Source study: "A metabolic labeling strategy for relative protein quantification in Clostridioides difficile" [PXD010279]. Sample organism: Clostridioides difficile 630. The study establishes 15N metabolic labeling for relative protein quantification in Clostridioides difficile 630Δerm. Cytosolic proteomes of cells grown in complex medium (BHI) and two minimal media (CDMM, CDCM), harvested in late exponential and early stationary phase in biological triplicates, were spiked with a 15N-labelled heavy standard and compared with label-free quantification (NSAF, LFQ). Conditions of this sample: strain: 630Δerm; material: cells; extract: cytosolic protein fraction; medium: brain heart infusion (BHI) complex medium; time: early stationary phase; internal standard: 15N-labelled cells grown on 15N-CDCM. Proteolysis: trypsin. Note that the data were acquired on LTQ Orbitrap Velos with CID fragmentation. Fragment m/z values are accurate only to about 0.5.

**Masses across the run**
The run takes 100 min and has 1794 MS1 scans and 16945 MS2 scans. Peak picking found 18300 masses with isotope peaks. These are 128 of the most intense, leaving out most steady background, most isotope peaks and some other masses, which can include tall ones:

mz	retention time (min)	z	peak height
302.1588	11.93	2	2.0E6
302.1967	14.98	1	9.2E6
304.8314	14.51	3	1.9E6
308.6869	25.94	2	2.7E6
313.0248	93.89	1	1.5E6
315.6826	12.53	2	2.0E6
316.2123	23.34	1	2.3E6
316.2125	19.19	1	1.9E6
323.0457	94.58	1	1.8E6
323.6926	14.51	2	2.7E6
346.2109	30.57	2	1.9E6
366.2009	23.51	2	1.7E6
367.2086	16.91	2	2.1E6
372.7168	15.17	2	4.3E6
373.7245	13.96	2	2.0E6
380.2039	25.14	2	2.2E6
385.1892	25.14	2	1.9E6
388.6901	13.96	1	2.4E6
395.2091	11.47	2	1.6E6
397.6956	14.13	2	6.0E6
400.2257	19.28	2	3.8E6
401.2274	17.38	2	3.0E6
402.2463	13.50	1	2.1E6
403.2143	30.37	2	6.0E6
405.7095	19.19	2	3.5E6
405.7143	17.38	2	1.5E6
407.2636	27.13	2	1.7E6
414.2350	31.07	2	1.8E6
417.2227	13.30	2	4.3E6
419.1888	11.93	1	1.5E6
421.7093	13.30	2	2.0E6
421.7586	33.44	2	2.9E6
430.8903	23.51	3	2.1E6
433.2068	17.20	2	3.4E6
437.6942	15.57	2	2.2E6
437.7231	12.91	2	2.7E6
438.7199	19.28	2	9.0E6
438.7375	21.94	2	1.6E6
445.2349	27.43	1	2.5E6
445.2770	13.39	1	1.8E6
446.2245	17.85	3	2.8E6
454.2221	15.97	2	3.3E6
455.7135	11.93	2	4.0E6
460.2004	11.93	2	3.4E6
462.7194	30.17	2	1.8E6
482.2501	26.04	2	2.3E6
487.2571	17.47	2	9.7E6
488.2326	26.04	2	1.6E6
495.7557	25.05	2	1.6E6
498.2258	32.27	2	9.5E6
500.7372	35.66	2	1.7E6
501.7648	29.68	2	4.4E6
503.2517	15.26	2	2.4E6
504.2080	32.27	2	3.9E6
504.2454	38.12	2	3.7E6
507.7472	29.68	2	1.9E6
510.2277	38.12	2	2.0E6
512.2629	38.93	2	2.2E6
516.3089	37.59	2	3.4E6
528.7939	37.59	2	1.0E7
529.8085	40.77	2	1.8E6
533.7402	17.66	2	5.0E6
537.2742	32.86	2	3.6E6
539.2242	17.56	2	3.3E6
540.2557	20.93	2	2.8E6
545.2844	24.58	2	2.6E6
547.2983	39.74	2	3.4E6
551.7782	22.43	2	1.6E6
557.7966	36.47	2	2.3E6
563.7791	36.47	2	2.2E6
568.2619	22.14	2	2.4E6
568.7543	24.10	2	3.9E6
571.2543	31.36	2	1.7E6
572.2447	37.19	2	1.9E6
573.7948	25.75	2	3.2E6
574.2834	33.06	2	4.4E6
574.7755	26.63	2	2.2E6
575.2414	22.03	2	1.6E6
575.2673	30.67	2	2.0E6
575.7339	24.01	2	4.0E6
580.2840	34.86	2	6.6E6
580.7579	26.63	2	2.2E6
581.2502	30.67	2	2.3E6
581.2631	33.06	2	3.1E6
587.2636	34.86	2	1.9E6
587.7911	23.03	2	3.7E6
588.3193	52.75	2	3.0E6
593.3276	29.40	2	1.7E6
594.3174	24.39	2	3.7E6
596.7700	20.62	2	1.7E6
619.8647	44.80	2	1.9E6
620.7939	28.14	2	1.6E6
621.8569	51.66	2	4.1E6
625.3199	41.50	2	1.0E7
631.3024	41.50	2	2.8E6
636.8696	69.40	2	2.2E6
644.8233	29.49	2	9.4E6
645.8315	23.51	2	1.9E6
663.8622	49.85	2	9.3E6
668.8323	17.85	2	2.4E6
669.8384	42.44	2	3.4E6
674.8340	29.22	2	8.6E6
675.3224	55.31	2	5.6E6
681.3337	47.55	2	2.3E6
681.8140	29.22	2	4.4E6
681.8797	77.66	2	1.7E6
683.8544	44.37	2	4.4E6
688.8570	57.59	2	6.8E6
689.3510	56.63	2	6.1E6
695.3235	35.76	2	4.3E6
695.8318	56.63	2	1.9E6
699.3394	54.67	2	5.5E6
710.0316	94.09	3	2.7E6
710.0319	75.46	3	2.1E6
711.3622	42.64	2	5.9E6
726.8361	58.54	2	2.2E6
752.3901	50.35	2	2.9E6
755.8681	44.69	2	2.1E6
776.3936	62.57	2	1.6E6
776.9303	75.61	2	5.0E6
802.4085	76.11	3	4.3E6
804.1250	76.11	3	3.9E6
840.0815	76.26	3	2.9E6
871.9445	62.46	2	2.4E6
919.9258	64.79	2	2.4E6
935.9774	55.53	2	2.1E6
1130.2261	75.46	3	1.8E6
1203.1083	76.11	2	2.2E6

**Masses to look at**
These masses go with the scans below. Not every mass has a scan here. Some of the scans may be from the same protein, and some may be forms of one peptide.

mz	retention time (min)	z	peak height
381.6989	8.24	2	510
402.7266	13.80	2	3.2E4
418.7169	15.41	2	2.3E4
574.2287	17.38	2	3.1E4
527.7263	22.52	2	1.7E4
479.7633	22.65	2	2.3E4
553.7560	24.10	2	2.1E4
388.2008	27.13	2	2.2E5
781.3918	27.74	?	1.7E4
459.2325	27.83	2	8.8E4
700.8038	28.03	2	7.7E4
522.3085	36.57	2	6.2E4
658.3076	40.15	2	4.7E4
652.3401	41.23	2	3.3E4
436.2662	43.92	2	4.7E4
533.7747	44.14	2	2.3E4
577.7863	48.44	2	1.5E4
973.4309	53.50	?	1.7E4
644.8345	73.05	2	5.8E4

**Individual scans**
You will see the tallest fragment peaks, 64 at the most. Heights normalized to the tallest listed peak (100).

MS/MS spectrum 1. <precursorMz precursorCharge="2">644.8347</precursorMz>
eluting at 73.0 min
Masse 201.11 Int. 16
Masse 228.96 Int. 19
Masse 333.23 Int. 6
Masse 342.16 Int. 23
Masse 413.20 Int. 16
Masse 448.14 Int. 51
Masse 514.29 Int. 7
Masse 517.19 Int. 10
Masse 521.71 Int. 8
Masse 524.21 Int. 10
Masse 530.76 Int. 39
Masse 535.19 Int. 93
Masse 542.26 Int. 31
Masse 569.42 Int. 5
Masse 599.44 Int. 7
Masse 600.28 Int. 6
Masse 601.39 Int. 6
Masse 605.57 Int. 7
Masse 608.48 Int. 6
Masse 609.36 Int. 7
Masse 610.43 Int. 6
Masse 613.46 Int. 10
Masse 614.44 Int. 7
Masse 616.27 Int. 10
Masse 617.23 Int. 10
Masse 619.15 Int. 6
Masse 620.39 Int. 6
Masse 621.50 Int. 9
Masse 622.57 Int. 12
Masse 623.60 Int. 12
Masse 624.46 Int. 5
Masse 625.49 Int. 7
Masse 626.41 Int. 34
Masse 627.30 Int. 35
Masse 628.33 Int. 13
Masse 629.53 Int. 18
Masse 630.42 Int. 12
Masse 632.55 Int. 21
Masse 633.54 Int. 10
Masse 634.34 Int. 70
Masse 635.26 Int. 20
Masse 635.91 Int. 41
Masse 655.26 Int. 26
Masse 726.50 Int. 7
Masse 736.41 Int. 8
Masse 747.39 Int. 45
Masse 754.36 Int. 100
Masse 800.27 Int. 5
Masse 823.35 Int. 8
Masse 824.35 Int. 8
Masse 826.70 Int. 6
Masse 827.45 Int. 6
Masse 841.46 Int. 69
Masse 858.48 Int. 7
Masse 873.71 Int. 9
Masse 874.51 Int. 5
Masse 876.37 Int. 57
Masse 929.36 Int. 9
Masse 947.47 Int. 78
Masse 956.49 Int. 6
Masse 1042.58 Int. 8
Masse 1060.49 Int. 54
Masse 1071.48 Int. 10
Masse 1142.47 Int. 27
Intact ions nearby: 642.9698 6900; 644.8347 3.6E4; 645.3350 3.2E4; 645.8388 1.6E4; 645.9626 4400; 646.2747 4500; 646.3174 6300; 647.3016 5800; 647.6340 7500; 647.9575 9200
Matches:
- DIIAELVSDDAK	near certain, 99%
Source protein: S1 RNA-binding domain-containing protein (CD630_01450, Q18CN4)
Fragment matches: 333.23: y3 | 448.14: y4 | 535.19: y5 | 634.34: y6 | 747.39: y7 | 876.37: y8 | 947.47: y9 | 1060.49: y10 | 530.76: y10²⁺ | 228.96: b2 | 342.16: b3 | 413.20: b4 | 542.26: b5 | 655.26: b6 | 754.36: b7 | 841.46: b8 | 956.49: b9 | 1071.48: b10 | 1142.47: b11 | 517.19: y5-H2O | 616.27: y6-H2O | 617.23: y6-NH3 | 858.48: y8-H2O | 929.36: y9-H2O | 1042.58: y10-H2O | 521.71: y10-H2O²⁺ | 524.21: b5-H2O | 736.41: b7-H2O | 823.35: b8-H2O | 514.29: a5 | 201.11: a2 or y2-NH3 | 635.91: precursor-H2O²⁺ | 635.26: y6 13C

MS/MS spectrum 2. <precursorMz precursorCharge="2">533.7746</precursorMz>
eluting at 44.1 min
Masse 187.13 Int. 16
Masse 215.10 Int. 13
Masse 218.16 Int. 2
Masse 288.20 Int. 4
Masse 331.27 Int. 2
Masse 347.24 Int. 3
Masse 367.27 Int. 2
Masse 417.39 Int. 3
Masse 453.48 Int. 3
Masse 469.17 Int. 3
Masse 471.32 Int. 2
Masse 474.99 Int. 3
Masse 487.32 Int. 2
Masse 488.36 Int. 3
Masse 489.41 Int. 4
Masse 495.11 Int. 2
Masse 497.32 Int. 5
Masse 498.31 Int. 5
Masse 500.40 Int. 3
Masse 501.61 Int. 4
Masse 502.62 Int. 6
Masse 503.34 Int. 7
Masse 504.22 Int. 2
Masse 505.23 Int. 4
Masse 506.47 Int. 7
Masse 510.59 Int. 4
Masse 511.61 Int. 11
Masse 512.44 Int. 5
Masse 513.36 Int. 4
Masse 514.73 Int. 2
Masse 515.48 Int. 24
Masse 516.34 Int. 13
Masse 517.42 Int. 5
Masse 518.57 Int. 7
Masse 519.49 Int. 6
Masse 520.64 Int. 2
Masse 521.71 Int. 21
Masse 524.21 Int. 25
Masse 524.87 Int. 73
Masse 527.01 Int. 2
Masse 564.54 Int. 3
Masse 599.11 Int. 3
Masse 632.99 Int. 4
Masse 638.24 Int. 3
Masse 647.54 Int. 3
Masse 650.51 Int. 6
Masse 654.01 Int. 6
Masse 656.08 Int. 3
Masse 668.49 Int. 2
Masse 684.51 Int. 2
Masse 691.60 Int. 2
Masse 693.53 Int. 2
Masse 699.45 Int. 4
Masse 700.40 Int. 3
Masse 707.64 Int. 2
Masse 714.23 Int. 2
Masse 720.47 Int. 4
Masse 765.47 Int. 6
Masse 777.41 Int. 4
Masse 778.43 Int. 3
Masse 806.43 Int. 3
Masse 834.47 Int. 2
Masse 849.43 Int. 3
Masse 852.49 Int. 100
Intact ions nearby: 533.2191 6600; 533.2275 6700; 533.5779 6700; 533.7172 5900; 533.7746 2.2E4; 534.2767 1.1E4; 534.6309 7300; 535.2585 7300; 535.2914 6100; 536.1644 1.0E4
Matches:
- TLSDFGVEAK	near certain, 99%
Source protein: DNA FtsK/SpoIIIE translocase (ftsK, Q18BI9)
Fragment matches: 218.16: y2 | 347.24: y3 | 503.34: y5 | 650.51: y6 | 765.47: y7 | 852.49: y8 | 215.10: b2 | 720.47: b7 | 849.43: b8 | 834.47: y8-H2O | 187.13: a2 | 524.87: precursor-H2O²⁺ | 504.22: y5 13C

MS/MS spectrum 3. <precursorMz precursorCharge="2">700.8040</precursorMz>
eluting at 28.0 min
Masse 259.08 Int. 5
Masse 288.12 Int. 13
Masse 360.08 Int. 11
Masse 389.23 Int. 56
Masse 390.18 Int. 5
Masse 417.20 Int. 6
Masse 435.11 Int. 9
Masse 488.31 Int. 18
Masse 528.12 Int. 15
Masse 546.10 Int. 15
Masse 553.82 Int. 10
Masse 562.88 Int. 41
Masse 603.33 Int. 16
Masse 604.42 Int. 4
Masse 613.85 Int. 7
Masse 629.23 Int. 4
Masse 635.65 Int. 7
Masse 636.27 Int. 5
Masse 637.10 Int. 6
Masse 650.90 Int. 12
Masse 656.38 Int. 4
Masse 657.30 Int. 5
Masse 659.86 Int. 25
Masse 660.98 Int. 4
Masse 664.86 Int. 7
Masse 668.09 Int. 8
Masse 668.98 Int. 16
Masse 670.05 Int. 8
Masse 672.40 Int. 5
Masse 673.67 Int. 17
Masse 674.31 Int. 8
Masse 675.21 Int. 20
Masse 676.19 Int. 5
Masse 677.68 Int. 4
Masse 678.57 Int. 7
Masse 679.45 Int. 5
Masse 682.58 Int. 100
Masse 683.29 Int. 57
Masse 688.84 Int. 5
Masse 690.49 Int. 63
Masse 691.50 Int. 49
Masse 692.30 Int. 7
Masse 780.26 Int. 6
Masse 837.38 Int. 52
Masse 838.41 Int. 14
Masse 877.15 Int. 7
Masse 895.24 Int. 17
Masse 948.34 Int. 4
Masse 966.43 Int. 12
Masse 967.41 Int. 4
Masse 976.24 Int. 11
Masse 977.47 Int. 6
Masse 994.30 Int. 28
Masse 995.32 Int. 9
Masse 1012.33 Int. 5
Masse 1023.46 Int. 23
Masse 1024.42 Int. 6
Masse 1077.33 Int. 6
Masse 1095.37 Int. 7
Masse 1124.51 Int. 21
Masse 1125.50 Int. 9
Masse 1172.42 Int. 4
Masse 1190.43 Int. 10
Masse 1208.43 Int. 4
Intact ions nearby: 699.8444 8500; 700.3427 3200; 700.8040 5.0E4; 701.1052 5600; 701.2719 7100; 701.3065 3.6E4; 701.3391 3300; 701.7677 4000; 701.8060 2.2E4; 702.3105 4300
Matches:
- EM(ox)TGEM(ox)SDVTLR	near certain, 99%
Source protein: S1 RNA-binding domain-containing protein (CD630_01450, Q18CN4)
Fragment matches: 288.12: y2 | 389.23: y3 | 488.31: y4 | 603.33: y5 | 690.49: y6 | 837.38: y7 | 966.43: y8 | 1023.46: y9 | 1124.51: y10 | 562.88: y10²⁺ | 636.27: y11²⁺ | 435.11: b4 | 1012.33: b9 | 672.40: y6-H2O | 948.34: y8-H2O | 553.82: y10-H2O²⁺ | 259.08: b2-H2O | 360.08: b3-H2O | 417.20: b4-H2O | 546.10: b5-H2O | 780.26: b7-H2O | 895.24: b8-H2O | 994.30: b9-H2O | 1095.37: b10-H2O | 1208.43: b11-H2O | 390.18: y3 13C | 604.42: y5 13C | 838.41: y7 13C | 967.41: y8 13C | 995.32: b9-H2O 13C | 1024.42: y9 13C | 1125.50: y10 13C

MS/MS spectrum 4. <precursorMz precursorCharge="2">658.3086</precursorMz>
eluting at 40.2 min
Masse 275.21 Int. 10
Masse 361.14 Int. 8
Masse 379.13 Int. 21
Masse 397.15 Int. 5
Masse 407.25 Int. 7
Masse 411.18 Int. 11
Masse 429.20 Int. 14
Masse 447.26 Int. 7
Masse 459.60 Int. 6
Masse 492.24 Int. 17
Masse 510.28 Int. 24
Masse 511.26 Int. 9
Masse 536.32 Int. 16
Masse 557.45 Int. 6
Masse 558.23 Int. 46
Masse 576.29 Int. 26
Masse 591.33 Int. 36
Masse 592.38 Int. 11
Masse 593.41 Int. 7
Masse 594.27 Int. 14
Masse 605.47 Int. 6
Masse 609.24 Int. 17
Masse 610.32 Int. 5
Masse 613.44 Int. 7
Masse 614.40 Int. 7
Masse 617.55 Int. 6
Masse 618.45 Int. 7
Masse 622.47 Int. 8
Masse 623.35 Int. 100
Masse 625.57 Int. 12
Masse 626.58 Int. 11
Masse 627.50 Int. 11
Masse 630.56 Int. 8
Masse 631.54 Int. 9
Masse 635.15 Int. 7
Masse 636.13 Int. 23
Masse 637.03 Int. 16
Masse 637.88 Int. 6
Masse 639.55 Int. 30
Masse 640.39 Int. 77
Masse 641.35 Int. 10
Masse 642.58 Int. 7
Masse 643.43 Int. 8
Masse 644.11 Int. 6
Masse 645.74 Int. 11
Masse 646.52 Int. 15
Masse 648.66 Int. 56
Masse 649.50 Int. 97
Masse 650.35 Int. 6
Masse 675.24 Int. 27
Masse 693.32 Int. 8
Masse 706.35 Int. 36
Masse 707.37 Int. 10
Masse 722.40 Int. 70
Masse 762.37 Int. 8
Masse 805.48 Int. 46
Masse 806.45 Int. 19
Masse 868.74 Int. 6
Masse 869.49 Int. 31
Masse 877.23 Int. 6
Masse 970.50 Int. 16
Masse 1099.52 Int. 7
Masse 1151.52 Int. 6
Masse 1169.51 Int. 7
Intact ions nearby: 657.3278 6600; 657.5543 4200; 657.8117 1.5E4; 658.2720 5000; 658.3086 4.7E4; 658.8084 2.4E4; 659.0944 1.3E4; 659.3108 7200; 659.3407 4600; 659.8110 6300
Matches:
- ESETFVSEM(ox)IK	near certain, 99%
Source protein: S1 RNA-binding domain-containing protein (CD630_01450, Q18CN4)
Fragment matches: 407.25: y3 | 536.32: y4 | 623.35: y5 | 722.40: y6 | 869.49: y7 | 970.50: y8 | 1099.52: y9 | 447.26: b4 | 594.27: b5 | 693.32: b6 | 1169.51: b10 | 605.47: y5-H2O | 429.20: b4-H2O | 576.29: b5-H2O | 675.24: b6-H2O | 762.37: b7-H2O | 1151.52: b10-H2O | 649.50: precursor-H2O²⁺

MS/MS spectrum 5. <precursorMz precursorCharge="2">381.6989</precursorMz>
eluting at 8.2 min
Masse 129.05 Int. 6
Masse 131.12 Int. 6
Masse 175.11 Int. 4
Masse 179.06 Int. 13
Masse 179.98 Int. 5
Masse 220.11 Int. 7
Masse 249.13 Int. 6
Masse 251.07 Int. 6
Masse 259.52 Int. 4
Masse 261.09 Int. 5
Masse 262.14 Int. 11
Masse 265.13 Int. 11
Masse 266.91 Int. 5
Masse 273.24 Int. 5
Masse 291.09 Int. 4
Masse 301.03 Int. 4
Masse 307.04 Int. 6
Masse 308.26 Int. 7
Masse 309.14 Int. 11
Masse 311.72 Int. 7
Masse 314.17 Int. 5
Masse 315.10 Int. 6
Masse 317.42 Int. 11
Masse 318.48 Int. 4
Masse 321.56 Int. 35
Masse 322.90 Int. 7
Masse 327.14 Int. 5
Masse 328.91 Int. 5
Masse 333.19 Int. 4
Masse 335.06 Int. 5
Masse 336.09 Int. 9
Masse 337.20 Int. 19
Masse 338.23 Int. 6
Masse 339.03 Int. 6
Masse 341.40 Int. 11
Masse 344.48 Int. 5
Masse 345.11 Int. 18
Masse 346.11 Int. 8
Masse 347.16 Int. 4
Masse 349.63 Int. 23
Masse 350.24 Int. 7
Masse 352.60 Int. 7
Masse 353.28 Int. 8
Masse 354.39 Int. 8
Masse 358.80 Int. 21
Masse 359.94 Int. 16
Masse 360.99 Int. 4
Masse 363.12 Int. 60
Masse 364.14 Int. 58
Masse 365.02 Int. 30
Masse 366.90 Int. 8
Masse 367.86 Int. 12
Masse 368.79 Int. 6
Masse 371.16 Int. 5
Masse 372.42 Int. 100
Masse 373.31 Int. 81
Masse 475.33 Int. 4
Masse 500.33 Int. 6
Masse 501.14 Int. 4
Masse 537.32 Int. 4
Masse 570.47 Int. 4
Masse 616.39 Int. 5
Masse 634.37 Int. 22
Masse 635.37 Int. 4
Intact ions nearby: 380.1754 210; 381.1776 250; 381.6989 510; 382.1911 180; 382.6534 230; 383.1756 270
Matches: unknown

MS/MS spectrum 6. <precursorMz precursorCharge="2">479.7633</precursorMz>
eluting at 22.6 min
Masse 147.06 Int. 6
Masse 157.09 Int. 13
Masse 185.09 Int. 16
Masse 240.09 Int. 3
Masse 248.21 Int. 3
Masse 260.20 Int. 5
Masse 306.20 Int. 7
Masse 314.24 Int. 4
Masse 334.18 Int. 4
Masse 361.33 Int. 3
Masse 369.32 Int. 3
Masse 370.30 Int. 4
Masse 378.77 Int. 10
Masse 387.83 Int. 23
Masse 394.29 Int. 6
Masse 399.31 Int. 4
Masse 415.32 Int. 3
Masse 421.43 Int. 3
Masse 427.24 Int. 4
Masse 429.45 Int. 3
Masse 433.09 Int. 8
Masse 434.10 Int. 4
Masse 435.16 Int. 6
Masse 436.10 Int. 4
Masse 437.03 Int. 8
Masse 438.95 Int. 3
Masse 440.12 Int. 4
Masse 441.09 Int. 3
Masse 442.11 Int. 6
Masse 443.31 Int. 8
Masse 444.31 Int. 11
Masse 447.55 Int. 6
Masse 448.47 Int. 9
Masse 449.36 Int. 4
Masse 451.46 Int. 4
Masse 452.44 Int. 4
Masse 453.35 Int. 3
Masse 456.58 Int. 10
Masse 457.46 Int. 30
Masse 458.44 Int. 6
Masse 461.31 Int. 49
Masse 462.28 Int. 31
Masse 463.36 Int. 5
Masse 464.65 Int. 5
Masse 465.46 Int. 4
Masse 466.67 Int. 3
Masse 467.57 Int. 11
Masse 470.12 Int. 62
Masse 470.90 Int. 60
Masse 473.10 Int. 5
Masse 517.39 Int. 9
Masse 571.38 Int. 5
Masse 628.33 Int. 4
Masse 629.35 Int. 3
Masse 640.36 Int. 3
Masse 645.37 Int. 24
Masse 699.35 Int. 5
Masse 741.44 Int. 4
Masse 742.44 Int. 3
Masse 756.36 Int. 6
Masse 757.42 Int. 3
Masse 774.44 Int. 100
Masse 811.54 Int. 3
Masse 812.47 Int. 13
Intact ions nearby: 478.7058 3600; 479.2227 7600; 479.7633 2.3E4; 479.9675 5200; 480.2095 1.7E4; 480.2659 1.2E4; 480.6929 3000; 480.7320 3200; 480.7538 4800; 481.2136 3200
Matches:
- AIEQEQLK	near certain, 99%
Source protein: Large ribosomal subunit protein bL19 (rplS, Q18BC1)
Fragment matches: 147.06: y1 | 260.20: y2 | 517.39: y4 | 645.37: y5 | 774.44: y6 | 387.83: y6²⁺ | 444.31: y7²⁺ | 185.09: b2 | 314.24: b3 | 442.11: b4 | 571.38: b5 | 699.35: b6 | 812.47: b7 | 370.30: y3-H2O | 628.33: y5-NH3 | 756.36: y6-H2O | 378.77: y6-H2O²⁺ | 157.09: a2

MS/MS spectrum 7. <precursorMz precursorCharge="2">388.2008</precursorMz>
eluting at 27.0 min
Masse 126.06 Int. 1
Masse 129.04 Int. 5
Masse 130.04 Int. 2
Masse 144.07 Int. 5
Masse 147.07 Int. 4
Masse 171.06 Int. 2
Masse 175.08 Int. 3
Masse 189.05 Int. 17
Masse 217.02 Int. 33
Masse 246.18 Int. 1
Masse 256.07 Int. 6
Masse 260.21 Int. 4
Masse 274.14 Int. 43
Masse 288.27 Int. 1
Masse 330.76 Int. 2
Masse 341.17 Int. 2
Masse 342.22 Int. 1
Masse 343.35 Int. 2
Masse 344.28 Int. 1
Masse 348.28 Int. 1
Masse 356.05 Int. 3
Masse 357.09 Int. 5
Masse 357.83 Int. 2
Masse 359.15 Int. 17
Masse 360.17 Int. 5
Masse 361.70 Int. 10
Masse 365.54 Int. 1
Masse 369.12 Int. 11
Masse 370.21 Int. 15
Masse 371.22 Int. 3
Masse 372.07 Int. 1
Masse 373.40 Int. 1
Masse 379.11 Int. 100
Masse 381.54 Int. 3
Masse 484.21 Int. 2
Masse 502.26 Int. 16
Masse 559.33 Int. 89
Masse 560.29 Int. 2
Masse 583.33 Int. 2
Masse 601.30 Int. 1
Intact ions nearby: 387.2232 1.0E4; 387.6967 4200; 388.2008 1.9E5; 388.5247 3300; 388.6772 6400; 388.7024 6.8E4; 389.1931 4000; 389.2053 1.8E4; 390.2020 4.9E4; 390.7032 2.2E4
Matches:
- DTGIDVR	near certain, 98%
Source protein: Oxidoreductase (CD630_16230, Q186H7)
Fragment matches: 175.08: y1 | 274.14: y2 | 502.26: y4 | 559.33: y5 | 330.76: y6²⁺ | 217.02: b2 | 601.30: b6 | 256.07: b3-H2O | 369.12: b4-H2O | 189.05: a2 | 359.15: a4 | 379.11: precursor-H2O²⁺ | 560.29: y5 13C

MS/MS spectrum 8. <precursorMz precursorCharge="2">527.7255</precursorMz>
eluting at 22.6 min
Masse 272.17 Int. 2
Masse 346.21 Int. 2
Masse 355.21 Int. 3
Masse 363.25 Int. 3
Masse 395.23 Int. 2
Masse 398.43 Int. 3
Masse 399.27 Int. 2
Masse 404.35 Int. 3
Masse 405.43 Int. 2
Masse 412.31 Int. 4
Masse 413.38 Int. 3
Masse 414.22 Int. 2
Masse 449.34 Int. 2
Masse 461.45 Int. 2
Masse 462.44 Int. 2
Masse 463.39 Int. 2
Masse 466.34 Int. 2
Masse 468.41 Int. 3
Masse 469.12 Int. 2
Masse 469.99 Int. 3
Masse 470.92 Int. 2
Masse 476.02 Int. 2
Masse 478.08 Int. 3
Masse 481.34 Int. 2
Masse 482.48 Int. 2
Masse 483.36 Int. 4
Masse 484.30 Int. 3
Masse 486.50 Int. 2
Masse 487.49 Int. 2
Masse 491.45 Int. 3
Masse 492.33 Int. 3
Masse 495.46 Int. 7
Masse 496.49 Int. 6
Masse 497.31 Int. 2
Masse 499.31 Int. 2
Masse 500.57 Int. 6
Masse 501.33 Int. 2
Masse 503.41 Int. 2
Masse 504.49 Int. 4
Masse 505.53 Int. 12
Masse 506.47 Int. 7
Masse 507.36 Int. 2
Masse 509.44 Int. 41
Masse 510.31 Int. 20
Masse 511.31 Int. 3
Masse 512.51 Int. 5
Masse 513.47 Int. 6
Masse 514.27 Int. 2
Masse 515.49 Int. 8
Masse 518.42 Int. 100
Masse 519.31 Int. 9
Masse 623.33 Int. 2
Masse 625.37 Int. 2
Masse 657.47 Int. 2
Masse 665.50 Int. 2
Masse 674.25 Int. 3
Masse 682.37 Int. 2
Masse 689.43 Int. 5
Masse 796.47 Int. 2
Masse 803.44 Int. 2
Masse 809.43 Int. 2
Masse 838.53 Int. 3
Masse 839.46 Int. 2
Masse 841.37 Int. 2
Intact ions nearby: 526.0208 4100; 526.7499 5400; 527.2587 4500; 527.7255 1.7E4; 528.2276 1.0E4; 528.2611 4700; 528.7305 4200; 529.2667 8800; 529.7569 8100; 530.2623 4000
Matches:
- EENGDFTSR	very likely, 90%
Source protein: S1 RNA-binding domain-containing protein (CD630_01450, Q18CN4)
Fragment matches: 363.25: y3 | 492.33: y4-H2O | 355.21: b3-H2O | 674.25: b6-H2O | 518.42: precursor-H2O²⁺

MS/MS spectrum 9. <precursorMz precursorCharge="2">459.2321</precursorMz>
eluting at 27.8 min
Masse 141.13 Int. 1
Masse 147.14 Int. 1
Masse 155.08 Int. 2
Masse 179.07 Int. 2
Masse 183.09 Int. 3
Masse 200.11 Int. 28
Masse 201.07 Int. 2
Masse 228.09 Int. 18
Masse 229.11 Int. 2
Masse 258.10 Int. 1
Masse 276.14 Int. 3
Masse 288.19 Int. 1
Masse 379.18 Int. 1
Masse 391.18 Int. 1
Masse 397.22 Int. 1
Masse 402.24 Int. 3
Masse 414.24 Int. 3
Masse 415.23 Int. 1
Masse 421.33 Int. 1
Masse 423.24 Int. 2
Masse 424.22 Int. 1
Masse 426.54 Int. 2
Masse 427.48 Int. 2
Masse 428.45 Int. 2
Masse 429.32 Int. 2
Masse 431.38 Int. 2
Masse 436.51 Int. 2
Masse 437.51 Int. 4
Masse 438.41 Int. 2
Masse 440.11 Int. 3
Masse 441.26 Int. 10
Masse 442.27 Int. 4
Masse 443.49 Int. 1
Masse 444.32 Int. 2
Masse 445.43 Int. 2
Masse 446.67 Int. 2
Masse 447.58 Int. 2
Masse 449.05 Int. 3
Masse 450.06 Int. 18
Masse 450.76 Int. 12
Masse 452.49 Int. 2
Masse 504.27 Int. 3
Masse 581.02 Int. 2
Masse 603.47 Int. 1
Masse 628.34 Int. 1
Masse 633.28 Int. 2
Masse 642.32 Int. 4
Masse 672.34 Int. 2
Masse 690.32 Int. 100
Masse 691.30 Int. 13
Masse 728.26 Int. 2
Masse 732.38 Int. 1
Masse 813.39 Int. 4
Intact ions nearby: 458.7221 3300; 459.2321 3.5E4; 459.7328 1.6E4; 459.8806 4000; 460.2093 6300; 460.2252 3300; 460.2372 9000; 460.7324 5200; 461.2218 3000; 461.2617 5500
Matches:
- NIGEIDEK	near certain, 99%
Source protein: S1 RNA-binding domain-containing protein (CD630_01450, Q18CN4)
Fragment matches: 276.14: y2 | 504.27: y4 | 633.28: y5 | 690.32: y6 | 402.24: y7²⁺ | 228.09: b2 | 414.24: b4 | 642.32: b6 | 672.34: y6-H2O | 200.11: a2 | 450.06: precursor-H2O²⁺ | 691.30: y6 13C

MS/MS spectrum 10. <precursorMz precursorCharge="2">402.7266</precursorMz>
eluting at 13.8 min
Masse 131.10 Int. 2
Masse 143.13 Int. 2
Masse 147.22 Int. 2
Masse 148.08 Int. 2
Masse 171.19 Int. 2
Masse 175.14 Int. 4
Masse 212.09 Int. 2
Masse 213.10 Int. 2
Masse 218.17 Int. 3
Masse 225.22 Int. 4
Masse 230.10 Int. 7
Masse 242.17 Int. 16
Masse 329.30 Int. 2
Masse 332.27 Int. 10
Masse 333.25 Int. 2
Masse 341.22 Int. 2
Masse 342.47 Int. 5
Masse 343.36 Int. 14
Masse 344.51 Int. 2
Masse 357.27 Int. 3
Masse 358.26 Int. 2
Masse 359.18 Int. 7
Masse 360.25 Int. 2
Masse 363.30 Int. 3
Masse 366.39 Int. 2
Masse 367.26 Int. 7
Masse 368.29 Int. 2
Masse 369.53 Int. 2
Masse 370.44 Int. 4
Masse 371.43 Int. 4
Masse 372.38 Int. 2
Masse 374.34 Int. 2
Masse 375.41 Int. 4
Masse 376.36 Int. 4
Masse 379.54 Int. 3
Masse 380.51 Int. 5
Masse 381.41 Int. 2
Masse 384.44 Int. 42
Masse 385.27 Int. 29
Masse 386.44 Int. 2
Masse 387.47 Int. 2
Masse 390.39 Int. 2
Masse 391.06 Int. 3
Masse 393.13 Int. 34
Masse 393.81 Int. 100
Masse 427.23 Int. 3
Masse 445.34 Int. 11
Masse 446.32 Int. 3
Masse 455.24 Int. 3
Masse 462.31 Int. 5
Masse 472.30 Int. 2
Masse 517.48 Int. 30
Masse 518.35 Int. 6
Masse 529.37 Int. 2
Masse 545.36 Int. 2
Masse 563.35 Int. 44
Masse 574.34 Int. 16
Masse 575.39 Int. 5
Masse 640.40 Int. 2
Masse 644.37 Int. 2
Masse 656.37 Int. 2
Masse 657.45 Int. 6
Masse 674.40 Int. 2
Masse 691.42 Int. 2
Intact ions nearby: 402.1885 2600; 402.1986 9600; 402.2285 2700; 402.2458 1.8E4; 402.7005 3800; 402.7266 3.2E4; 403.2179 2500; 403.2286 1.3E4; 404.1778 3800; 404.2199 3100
Matches:
- IQTVSKE	near certain, 99%
Source protein: endopeptidase La (CD630_05640, Q189A7)
Fragment matches: 363.30: y3 | 462.31: y4 | 563.35: y5 | 691.42: y6 | 242.17: b2 | 343.36: b3 | 529.37: b5 | 657.45: b6 | 445.34: y4-NH3 | 545.36: y5-H2O | 225.22: b2-NH3 | 393.81: precursor-H2O²⁺ | 446.32: y4-NH3 13C

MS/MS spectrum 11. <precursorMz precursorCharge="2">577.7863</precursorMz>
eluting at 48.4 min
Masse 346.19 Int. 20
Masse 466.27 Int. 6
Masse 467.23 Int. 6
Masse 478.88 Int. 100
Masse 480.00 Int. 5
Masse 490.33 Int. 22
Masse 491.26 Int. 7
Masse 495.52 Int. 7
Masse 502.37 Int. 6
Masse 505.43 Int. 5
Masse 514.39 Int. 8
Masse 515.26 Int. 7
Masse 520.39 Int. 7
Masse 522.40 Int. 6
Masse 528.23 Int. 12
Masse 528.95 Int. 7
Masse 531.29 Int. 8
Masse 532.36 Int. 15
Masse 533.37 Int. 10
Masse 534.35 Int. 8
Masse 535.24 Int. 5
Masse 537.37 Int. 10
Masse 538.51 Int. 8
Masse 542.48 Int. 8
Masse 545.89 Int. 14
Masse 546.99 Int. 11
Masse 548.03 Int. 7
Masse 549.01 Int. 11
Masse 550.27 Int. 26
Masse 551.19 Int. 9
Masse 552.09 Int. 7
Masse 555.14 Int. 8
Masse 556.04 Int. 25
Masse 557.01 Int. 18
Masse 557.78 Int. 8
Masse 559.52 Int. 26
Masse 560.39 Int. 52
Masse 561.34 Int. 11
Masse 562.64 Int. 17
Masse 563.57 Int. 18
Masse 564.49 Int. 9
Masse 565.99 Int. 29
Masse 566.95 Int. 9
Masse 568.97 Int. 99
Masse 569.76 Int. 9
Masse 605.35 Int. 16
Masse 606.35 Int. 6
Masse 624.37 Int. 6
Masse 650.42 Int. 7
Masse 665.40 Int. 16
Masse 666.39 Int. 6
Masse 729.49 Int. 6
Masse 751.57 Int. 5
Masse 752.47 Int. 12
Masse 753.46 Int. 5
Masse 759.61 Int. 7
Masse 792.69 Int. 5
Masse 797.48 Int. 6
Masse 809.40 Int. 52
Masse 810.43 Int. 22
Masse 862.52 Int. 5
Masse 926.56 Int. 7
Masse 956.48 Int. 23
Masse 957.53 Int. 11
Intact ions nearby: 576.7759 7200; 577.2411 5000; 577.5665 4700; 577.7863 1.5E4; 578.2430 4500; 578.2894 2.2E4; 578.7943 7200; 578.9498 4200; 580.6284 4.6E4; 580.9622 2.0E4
Matches:
- VVM(ox)GFDPAFR	near certain, 99%
Source protein: S1 RNA-binding domain-containing protein (CD630_01450, Q18CN4)
Fragment matches: 490.33: y4 | 605.35: y5 | 752.47: y6 | 809.40: y7 | 956.48: y8 | 478.88: y8²⁺ | 346.19: b3 | 550.27: b5 | 665.40: b6 | 532.36: b5-H2O | 568.97: precursor-H2O²⁺ | 491.26: y4 13C | 551.19: b5 13C | 606.35: y5 13C | 666.39: b6 13C | 753.46: y6 13C | 810.43: y7 13C | 957.53: y8 13C

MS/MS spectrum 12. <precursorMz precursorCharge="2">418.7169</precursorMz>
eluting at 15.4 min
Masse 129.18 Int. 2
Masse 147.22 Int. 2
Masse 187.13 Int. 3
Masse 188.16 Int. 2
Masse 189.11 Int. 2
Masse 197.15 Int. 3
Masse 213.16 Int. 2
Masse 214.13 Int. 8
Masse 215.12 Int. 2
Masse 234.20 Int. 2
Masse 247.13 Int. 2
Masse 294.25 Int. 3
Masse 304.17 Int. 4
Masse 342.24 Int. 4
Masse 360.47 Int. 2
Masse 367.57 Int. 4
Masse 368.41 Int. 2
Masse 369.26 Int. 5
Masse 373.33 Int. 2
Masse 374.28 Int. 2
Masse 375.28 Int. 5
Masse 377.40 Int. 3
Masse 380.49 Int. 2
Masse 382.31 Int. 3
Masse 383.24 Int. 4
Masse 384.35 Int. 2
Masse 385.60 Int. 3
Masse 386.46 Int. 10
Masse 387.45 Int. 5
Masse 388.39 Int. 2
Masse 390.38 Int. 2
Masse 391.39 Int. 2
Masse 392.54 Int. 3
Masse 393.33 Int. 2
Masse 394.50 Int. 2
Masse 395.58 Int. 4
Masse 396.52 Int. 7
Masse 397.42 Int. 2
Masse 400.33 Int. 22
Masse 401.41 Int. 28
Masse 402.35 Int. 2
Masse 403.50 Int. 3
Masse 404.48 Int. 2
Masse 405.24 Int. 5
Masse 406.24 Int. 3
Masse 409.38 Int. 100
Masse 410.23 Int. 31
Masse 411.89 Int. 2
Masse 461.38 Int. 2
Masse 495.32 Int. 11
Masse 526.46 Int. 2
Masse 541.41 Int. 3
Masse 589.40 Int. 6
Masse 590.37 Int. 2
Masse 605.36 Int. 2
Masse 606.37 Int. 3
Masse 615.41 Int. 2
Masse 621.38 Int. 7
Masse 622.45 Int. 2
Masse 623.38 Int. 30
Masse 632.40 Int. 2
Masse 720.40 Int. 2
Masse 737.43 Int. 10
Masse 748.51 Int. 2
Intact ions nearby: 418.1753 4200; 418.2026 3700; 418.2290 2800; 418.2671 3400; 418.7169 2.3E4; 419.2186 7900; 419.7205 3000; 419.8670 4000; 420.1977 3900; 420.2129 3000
Matches:
- VNQSNFK	very likely, 95%
Source protein: DNA mismatch repair protein MutS (mutS, Q187T6)
Fragment matches: 147.22: y1 | 294.25: y2 | 495.32: y4 | 623.38: y5 | 737.43: y6 | 369.26: y6²⁺ | 214.13: b2 | 342.24: b3 | 606.37: y5-NH3 | 720.40: y6-NH3 | 197.15: b2-NH3 | 409.38: precursor-H2O²⁺

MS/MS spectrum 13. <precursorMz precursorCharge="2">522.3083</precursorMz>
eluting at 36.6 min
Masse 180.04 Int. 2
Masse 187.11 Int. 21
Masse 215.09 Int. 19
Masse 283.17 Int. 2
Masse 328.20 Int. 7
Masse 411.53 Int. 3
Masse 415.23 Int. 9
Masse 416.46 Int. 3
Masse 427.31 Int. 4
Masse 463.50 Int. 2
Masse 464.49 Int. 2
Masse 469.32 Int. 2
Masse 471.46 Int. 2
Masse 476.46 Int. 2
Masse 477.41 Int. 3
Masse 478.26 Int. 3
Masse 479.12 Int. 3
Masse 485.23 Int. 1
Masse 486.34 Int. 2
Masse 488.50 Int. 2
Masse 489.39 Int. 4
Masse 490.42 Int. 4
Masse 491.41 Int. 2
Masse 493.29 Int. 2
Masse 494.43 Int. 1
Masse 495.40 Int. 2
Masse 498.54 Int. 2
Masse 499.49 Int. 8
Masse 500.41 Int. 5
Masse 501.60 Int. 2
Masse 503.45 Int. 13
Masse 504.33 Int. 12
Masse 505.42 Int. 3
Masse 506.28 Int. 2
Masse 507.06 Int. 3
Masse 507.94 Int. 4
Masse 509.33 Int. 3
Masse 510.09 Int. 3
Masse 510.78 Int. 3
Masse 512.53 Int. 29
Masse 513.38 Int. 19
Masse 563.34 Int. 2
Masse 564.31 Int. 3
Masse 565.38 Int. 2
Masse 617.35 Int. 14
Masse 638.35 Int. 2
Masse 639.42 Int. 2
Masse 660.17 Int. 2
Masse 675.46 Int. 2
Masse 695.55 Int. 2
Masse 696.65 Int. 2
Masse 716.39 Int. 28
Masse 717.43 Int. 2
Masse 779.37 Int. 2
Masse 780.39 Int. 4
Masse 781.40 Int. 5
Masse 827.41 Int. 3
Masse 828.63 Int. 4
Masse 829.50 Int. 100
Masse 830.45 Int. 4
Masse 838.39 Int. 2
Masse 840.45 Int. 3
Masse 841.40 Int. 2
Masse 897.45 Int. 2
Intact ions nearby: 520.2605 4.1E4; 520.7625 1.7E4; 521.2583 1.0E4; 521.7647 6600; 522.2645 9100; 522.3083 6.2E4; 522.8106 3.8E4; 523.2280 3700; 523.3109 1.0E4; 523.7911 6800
Matches:
- TIIVNDGAIK	near certain, 99%
Source protein: Oxidoreductase (CD630_16230, Q186H7)
Fragment matches: 503.45: y5 | 617.35: y6 | 716.39: y7 | 829.50: y8 | 415.23: y8²⁺ | 215.09: b2 | 328.20: b3 | 427.31: b4 | 897.45: b9 | 187.11: a2 | 717.43: y7 13C | 830.45: y8 13C

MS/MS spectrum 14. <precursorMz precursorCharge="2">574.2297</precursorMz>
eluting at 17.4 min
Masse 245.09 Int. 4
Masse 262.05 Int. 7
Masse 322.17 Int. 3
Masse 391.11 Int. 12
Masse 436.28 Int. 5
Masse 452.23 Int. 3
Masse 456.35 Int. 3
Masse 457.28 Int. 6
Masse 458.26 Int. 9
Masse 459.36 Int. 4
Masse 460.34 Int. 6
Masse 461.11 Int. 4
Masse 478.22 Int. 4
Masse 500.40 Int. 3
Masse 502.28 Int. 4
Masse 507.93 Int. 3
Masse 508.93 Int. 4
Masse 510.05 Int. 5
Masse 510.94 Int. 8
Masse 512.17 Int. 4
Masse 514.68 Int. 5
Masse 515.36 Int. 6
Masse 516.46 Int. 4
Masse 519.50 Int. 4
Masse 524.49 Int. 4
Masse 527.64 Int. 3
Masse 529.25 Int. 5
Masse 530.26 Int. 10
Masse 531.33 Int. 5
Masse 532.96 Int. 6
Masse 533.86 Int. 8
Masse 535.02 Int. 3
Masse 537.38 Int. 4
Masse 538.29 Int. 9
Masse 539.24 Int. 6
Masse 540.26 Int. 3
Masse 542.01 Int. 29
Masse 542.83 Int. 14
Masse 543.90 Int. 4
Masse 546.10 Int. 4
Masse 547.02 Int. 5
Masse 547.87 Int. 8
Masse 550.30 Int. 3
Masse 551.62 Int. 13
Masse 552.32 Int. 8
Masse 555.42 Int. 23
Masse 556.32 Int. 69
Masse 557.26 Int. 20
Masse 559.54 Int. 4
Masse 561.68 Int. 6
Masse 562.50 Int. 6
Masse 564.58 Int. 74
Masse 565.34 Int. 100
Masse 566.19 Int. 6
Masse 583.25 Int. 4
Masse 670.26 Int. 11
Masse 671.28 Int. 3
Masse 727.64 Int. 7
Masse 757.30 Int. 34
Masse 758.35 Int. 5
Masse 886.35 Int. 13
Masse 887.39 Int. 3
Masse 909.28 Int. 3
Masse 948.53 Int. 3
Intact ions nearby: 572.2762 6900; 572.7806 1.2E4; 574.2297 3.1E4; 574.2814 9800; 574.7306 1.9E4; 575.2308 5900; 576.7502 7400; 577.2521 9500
Matches:
- M(ox)NESSM(ox)NFR	near certain, 99%
Source protein: UvrABC system protein C (uvrC, Q180Q8)
Fragment matches: 322.17: y2 | 436.28: y3 | 583.25: y4 | 670.26: y5 | 757.30: y6 | 886.35: y7 | 262.05: b2 | 391.11: b3 | 478.22: b4 | 245.09: b2-NH3 | 565.34: precursor-H2O²⁺ | 671.28: y5 13C | 758.35: y6 13C | 887.39: y7 13C

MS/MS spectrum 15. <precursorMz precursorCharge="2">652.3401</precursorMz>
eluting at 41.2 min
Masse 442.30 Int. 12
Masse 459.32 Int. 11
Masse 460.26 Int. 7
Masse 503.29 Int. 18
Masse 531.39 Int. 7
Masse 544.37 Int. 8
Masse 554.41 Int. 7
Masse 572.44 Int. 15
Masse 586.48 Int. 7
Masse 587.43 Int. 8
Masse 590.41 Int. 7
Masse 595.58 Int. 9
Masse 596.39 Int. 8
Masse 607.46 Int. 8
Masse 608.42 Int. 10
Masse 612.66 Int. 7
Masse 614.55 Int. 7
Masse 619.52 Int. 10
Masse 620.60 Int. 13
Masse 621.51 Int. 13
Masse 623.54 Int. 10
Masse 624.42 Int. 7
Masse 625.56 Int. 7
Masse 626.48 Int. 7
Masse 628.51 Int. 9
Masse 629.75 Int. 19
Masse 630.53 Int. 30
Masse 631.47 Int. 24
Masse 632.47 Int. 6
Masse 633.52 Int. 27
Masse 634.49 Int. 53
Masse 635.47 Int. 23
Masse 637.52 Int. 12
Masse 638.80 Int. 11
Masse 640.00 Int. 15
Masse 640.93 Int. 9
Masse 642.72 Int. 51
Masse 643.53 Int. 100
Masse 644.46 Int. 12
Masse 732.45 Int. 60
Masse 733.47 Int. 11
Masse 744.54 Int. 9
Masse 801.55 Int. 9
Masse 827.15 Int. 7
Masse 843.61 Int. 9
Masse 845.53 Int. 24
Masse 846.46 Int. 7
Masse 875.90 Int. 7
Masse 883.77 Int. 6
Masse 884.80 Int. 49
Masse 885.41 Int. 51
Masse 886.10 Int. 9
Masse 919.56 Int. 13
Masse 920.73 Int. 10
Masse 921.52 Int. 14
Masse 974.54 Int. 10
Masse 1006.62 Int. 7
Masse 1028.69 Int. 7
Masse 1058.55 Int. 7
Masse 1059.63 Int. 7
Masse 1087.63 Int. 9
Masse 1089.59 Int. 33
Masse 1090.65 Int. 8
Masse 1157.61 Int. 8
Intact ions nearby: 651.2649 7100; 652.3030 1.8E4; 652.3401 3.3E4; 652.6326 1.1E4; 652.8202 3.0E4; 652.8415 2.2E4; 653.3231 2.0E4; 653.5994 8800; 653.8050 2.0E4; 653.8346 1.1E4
Matches:
- LTDEITQNIEK	near certain, 99%
Source protein: S1 RNA-binding domain-containing protein (CD630_01450, Q18CN4)
Fragment matches: 503.29: y4 | 732.45: y6 | 845.53: y7 | 974.54: y8 | 1089.59: y9 | 459.32: b4 | 572.44: b5 | 801.55: b7 | 1028.69: b9 | 1157.61: b10 | 554.41: b5-H2O | 544.37: a5 | 643.53: precursor-H2O²⁺ | 733.47: y6 13C | 846.46: y7 13C | 1090.65: y9 13C

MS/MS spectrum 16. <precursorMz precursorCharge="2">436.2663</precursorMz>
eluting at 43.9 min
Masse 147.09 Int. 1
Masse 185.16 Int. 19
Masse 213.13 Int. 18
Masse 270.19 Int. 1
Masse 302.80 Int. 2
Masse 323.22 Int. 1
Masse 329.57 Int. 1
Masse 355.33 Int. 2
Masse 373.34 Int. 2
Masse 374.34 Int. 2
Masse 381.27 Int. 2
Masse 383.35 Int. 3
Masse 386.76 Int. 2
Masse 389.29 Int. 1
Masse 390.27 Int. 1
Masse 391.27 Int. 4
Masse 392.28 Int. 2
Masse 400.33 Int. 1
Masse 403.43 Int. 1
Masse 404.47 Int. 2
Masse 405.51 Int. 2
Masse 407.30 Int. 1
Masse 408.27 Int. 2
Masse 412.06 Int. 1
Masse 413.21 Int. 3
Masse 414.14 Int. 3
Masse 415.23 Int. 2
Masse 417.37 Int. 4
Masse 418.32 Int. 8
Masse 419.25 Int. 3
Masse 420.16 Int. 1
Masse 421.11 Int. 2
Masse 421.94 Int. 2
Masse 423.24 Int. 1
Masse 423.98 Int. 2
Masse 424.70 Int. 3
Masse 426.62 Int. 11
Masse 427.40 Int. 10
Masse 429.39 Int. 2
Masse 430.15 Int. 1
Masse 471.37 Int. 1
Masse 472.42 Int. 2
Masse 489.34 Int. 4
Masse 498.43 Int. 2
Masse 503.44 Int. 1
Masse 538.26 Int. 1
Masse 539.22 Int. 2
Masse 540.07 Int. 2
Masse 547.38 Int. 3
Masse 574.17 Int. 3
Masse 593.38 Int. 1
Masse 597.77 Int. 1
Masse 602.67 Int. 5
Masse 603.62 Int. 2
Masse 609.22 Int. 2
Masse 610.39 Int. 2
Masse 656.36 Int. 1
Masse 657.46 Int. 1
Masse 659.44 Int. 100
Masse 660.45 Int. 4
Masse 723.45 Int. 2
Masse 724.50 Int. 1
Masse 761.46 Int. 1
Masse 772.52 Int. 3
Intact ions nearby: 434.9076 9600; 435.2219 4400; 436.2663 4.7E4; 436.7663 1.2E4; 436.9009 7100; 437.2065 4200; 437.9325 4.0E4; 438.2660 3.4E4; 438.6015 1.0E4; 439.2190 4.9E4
Matches:
- VIGIDLNK	near certain, 99%
Source protein: S1 RNA-binding domain-containing protein (CD630_01450, Q18CN4)
Fragment matches: 489.34: y4 | 659.44: y6 | 772.52: y7 | 386.76: y7²⁺ | 213.13: b2 | 383.35: b4 | 185.16: a2 | 660.45: y6 13C

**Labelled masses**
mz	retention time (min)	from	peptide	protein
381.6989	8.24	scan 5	no label	-
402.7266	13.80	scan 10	IQTVSKE	endopeptidase La (Q189A7)
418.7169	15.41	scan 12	VNQSNFK	mutS
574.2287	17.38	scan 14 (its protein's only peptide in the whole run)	M(ox)NESSM(ox)NFR	uvrC (rests on one peptide)
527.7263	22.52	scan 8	EENGDFTSR	S1 RNA-binding domain-containing protein (Q18CN4)
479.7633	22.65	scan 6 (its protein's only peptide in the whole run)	AIEQEQLK	rplS (rests on one peptide)
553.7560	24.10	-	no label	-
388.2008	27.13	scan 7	DTGIDVR	Oxidoreductase (Q186H7)
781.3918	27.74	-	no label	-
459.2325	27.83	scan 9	NIGEIDEK	S1 RNA-binding domain-containing protein (Q18CN4)
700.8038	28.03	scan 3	EM(ox)TGEM(ox)SDVTLR	S1 RNA-binding domain-containing protein (Q18CN4)
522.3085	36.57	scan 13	TIIVNDGAIK	Oxidoreductase (Q186H7)
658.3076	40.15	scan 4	ESETFVSEM(ox)IK	S1 RNA-binding domain-containing protein (Q18CN4)
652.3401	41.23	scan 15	LTDEITQNIEK	S1 RNA-binding domain-containing protein (Q18CN4)
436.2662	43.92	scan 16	VIGIDLNK	S1 RNA-binding domain-containing protein (Q18CN4)
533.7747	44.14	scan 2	TLSDFGVEAK	ftsK
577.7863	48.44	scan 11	VVM(ox)GFDPAFR	S1 RNA-binding domain-containing protein (Q18CN4)
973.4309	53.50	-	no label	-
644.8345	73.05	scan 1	DIIAELVSDDAK	S1 RNA-binding domain-containing protein (Q18CN4)

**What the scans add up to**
- Scans 1, 3, 4, 8, 9, 11, 15 and 16: 8 peptides of S1 RNA-binding domain-containing protein (CD630_01450, Q18CN4). These scans cover residues 40-51, 80-90, 161-172, 313-322, 380-390, 511-519, 580-587 and 697-704 of its 713 residues.
- Scans 7 and 13: 2 peptides of Oxidoreductase (CD630_16230, Q186H7). These scans cover residues 542-551 and 649-655 of its 843 residues.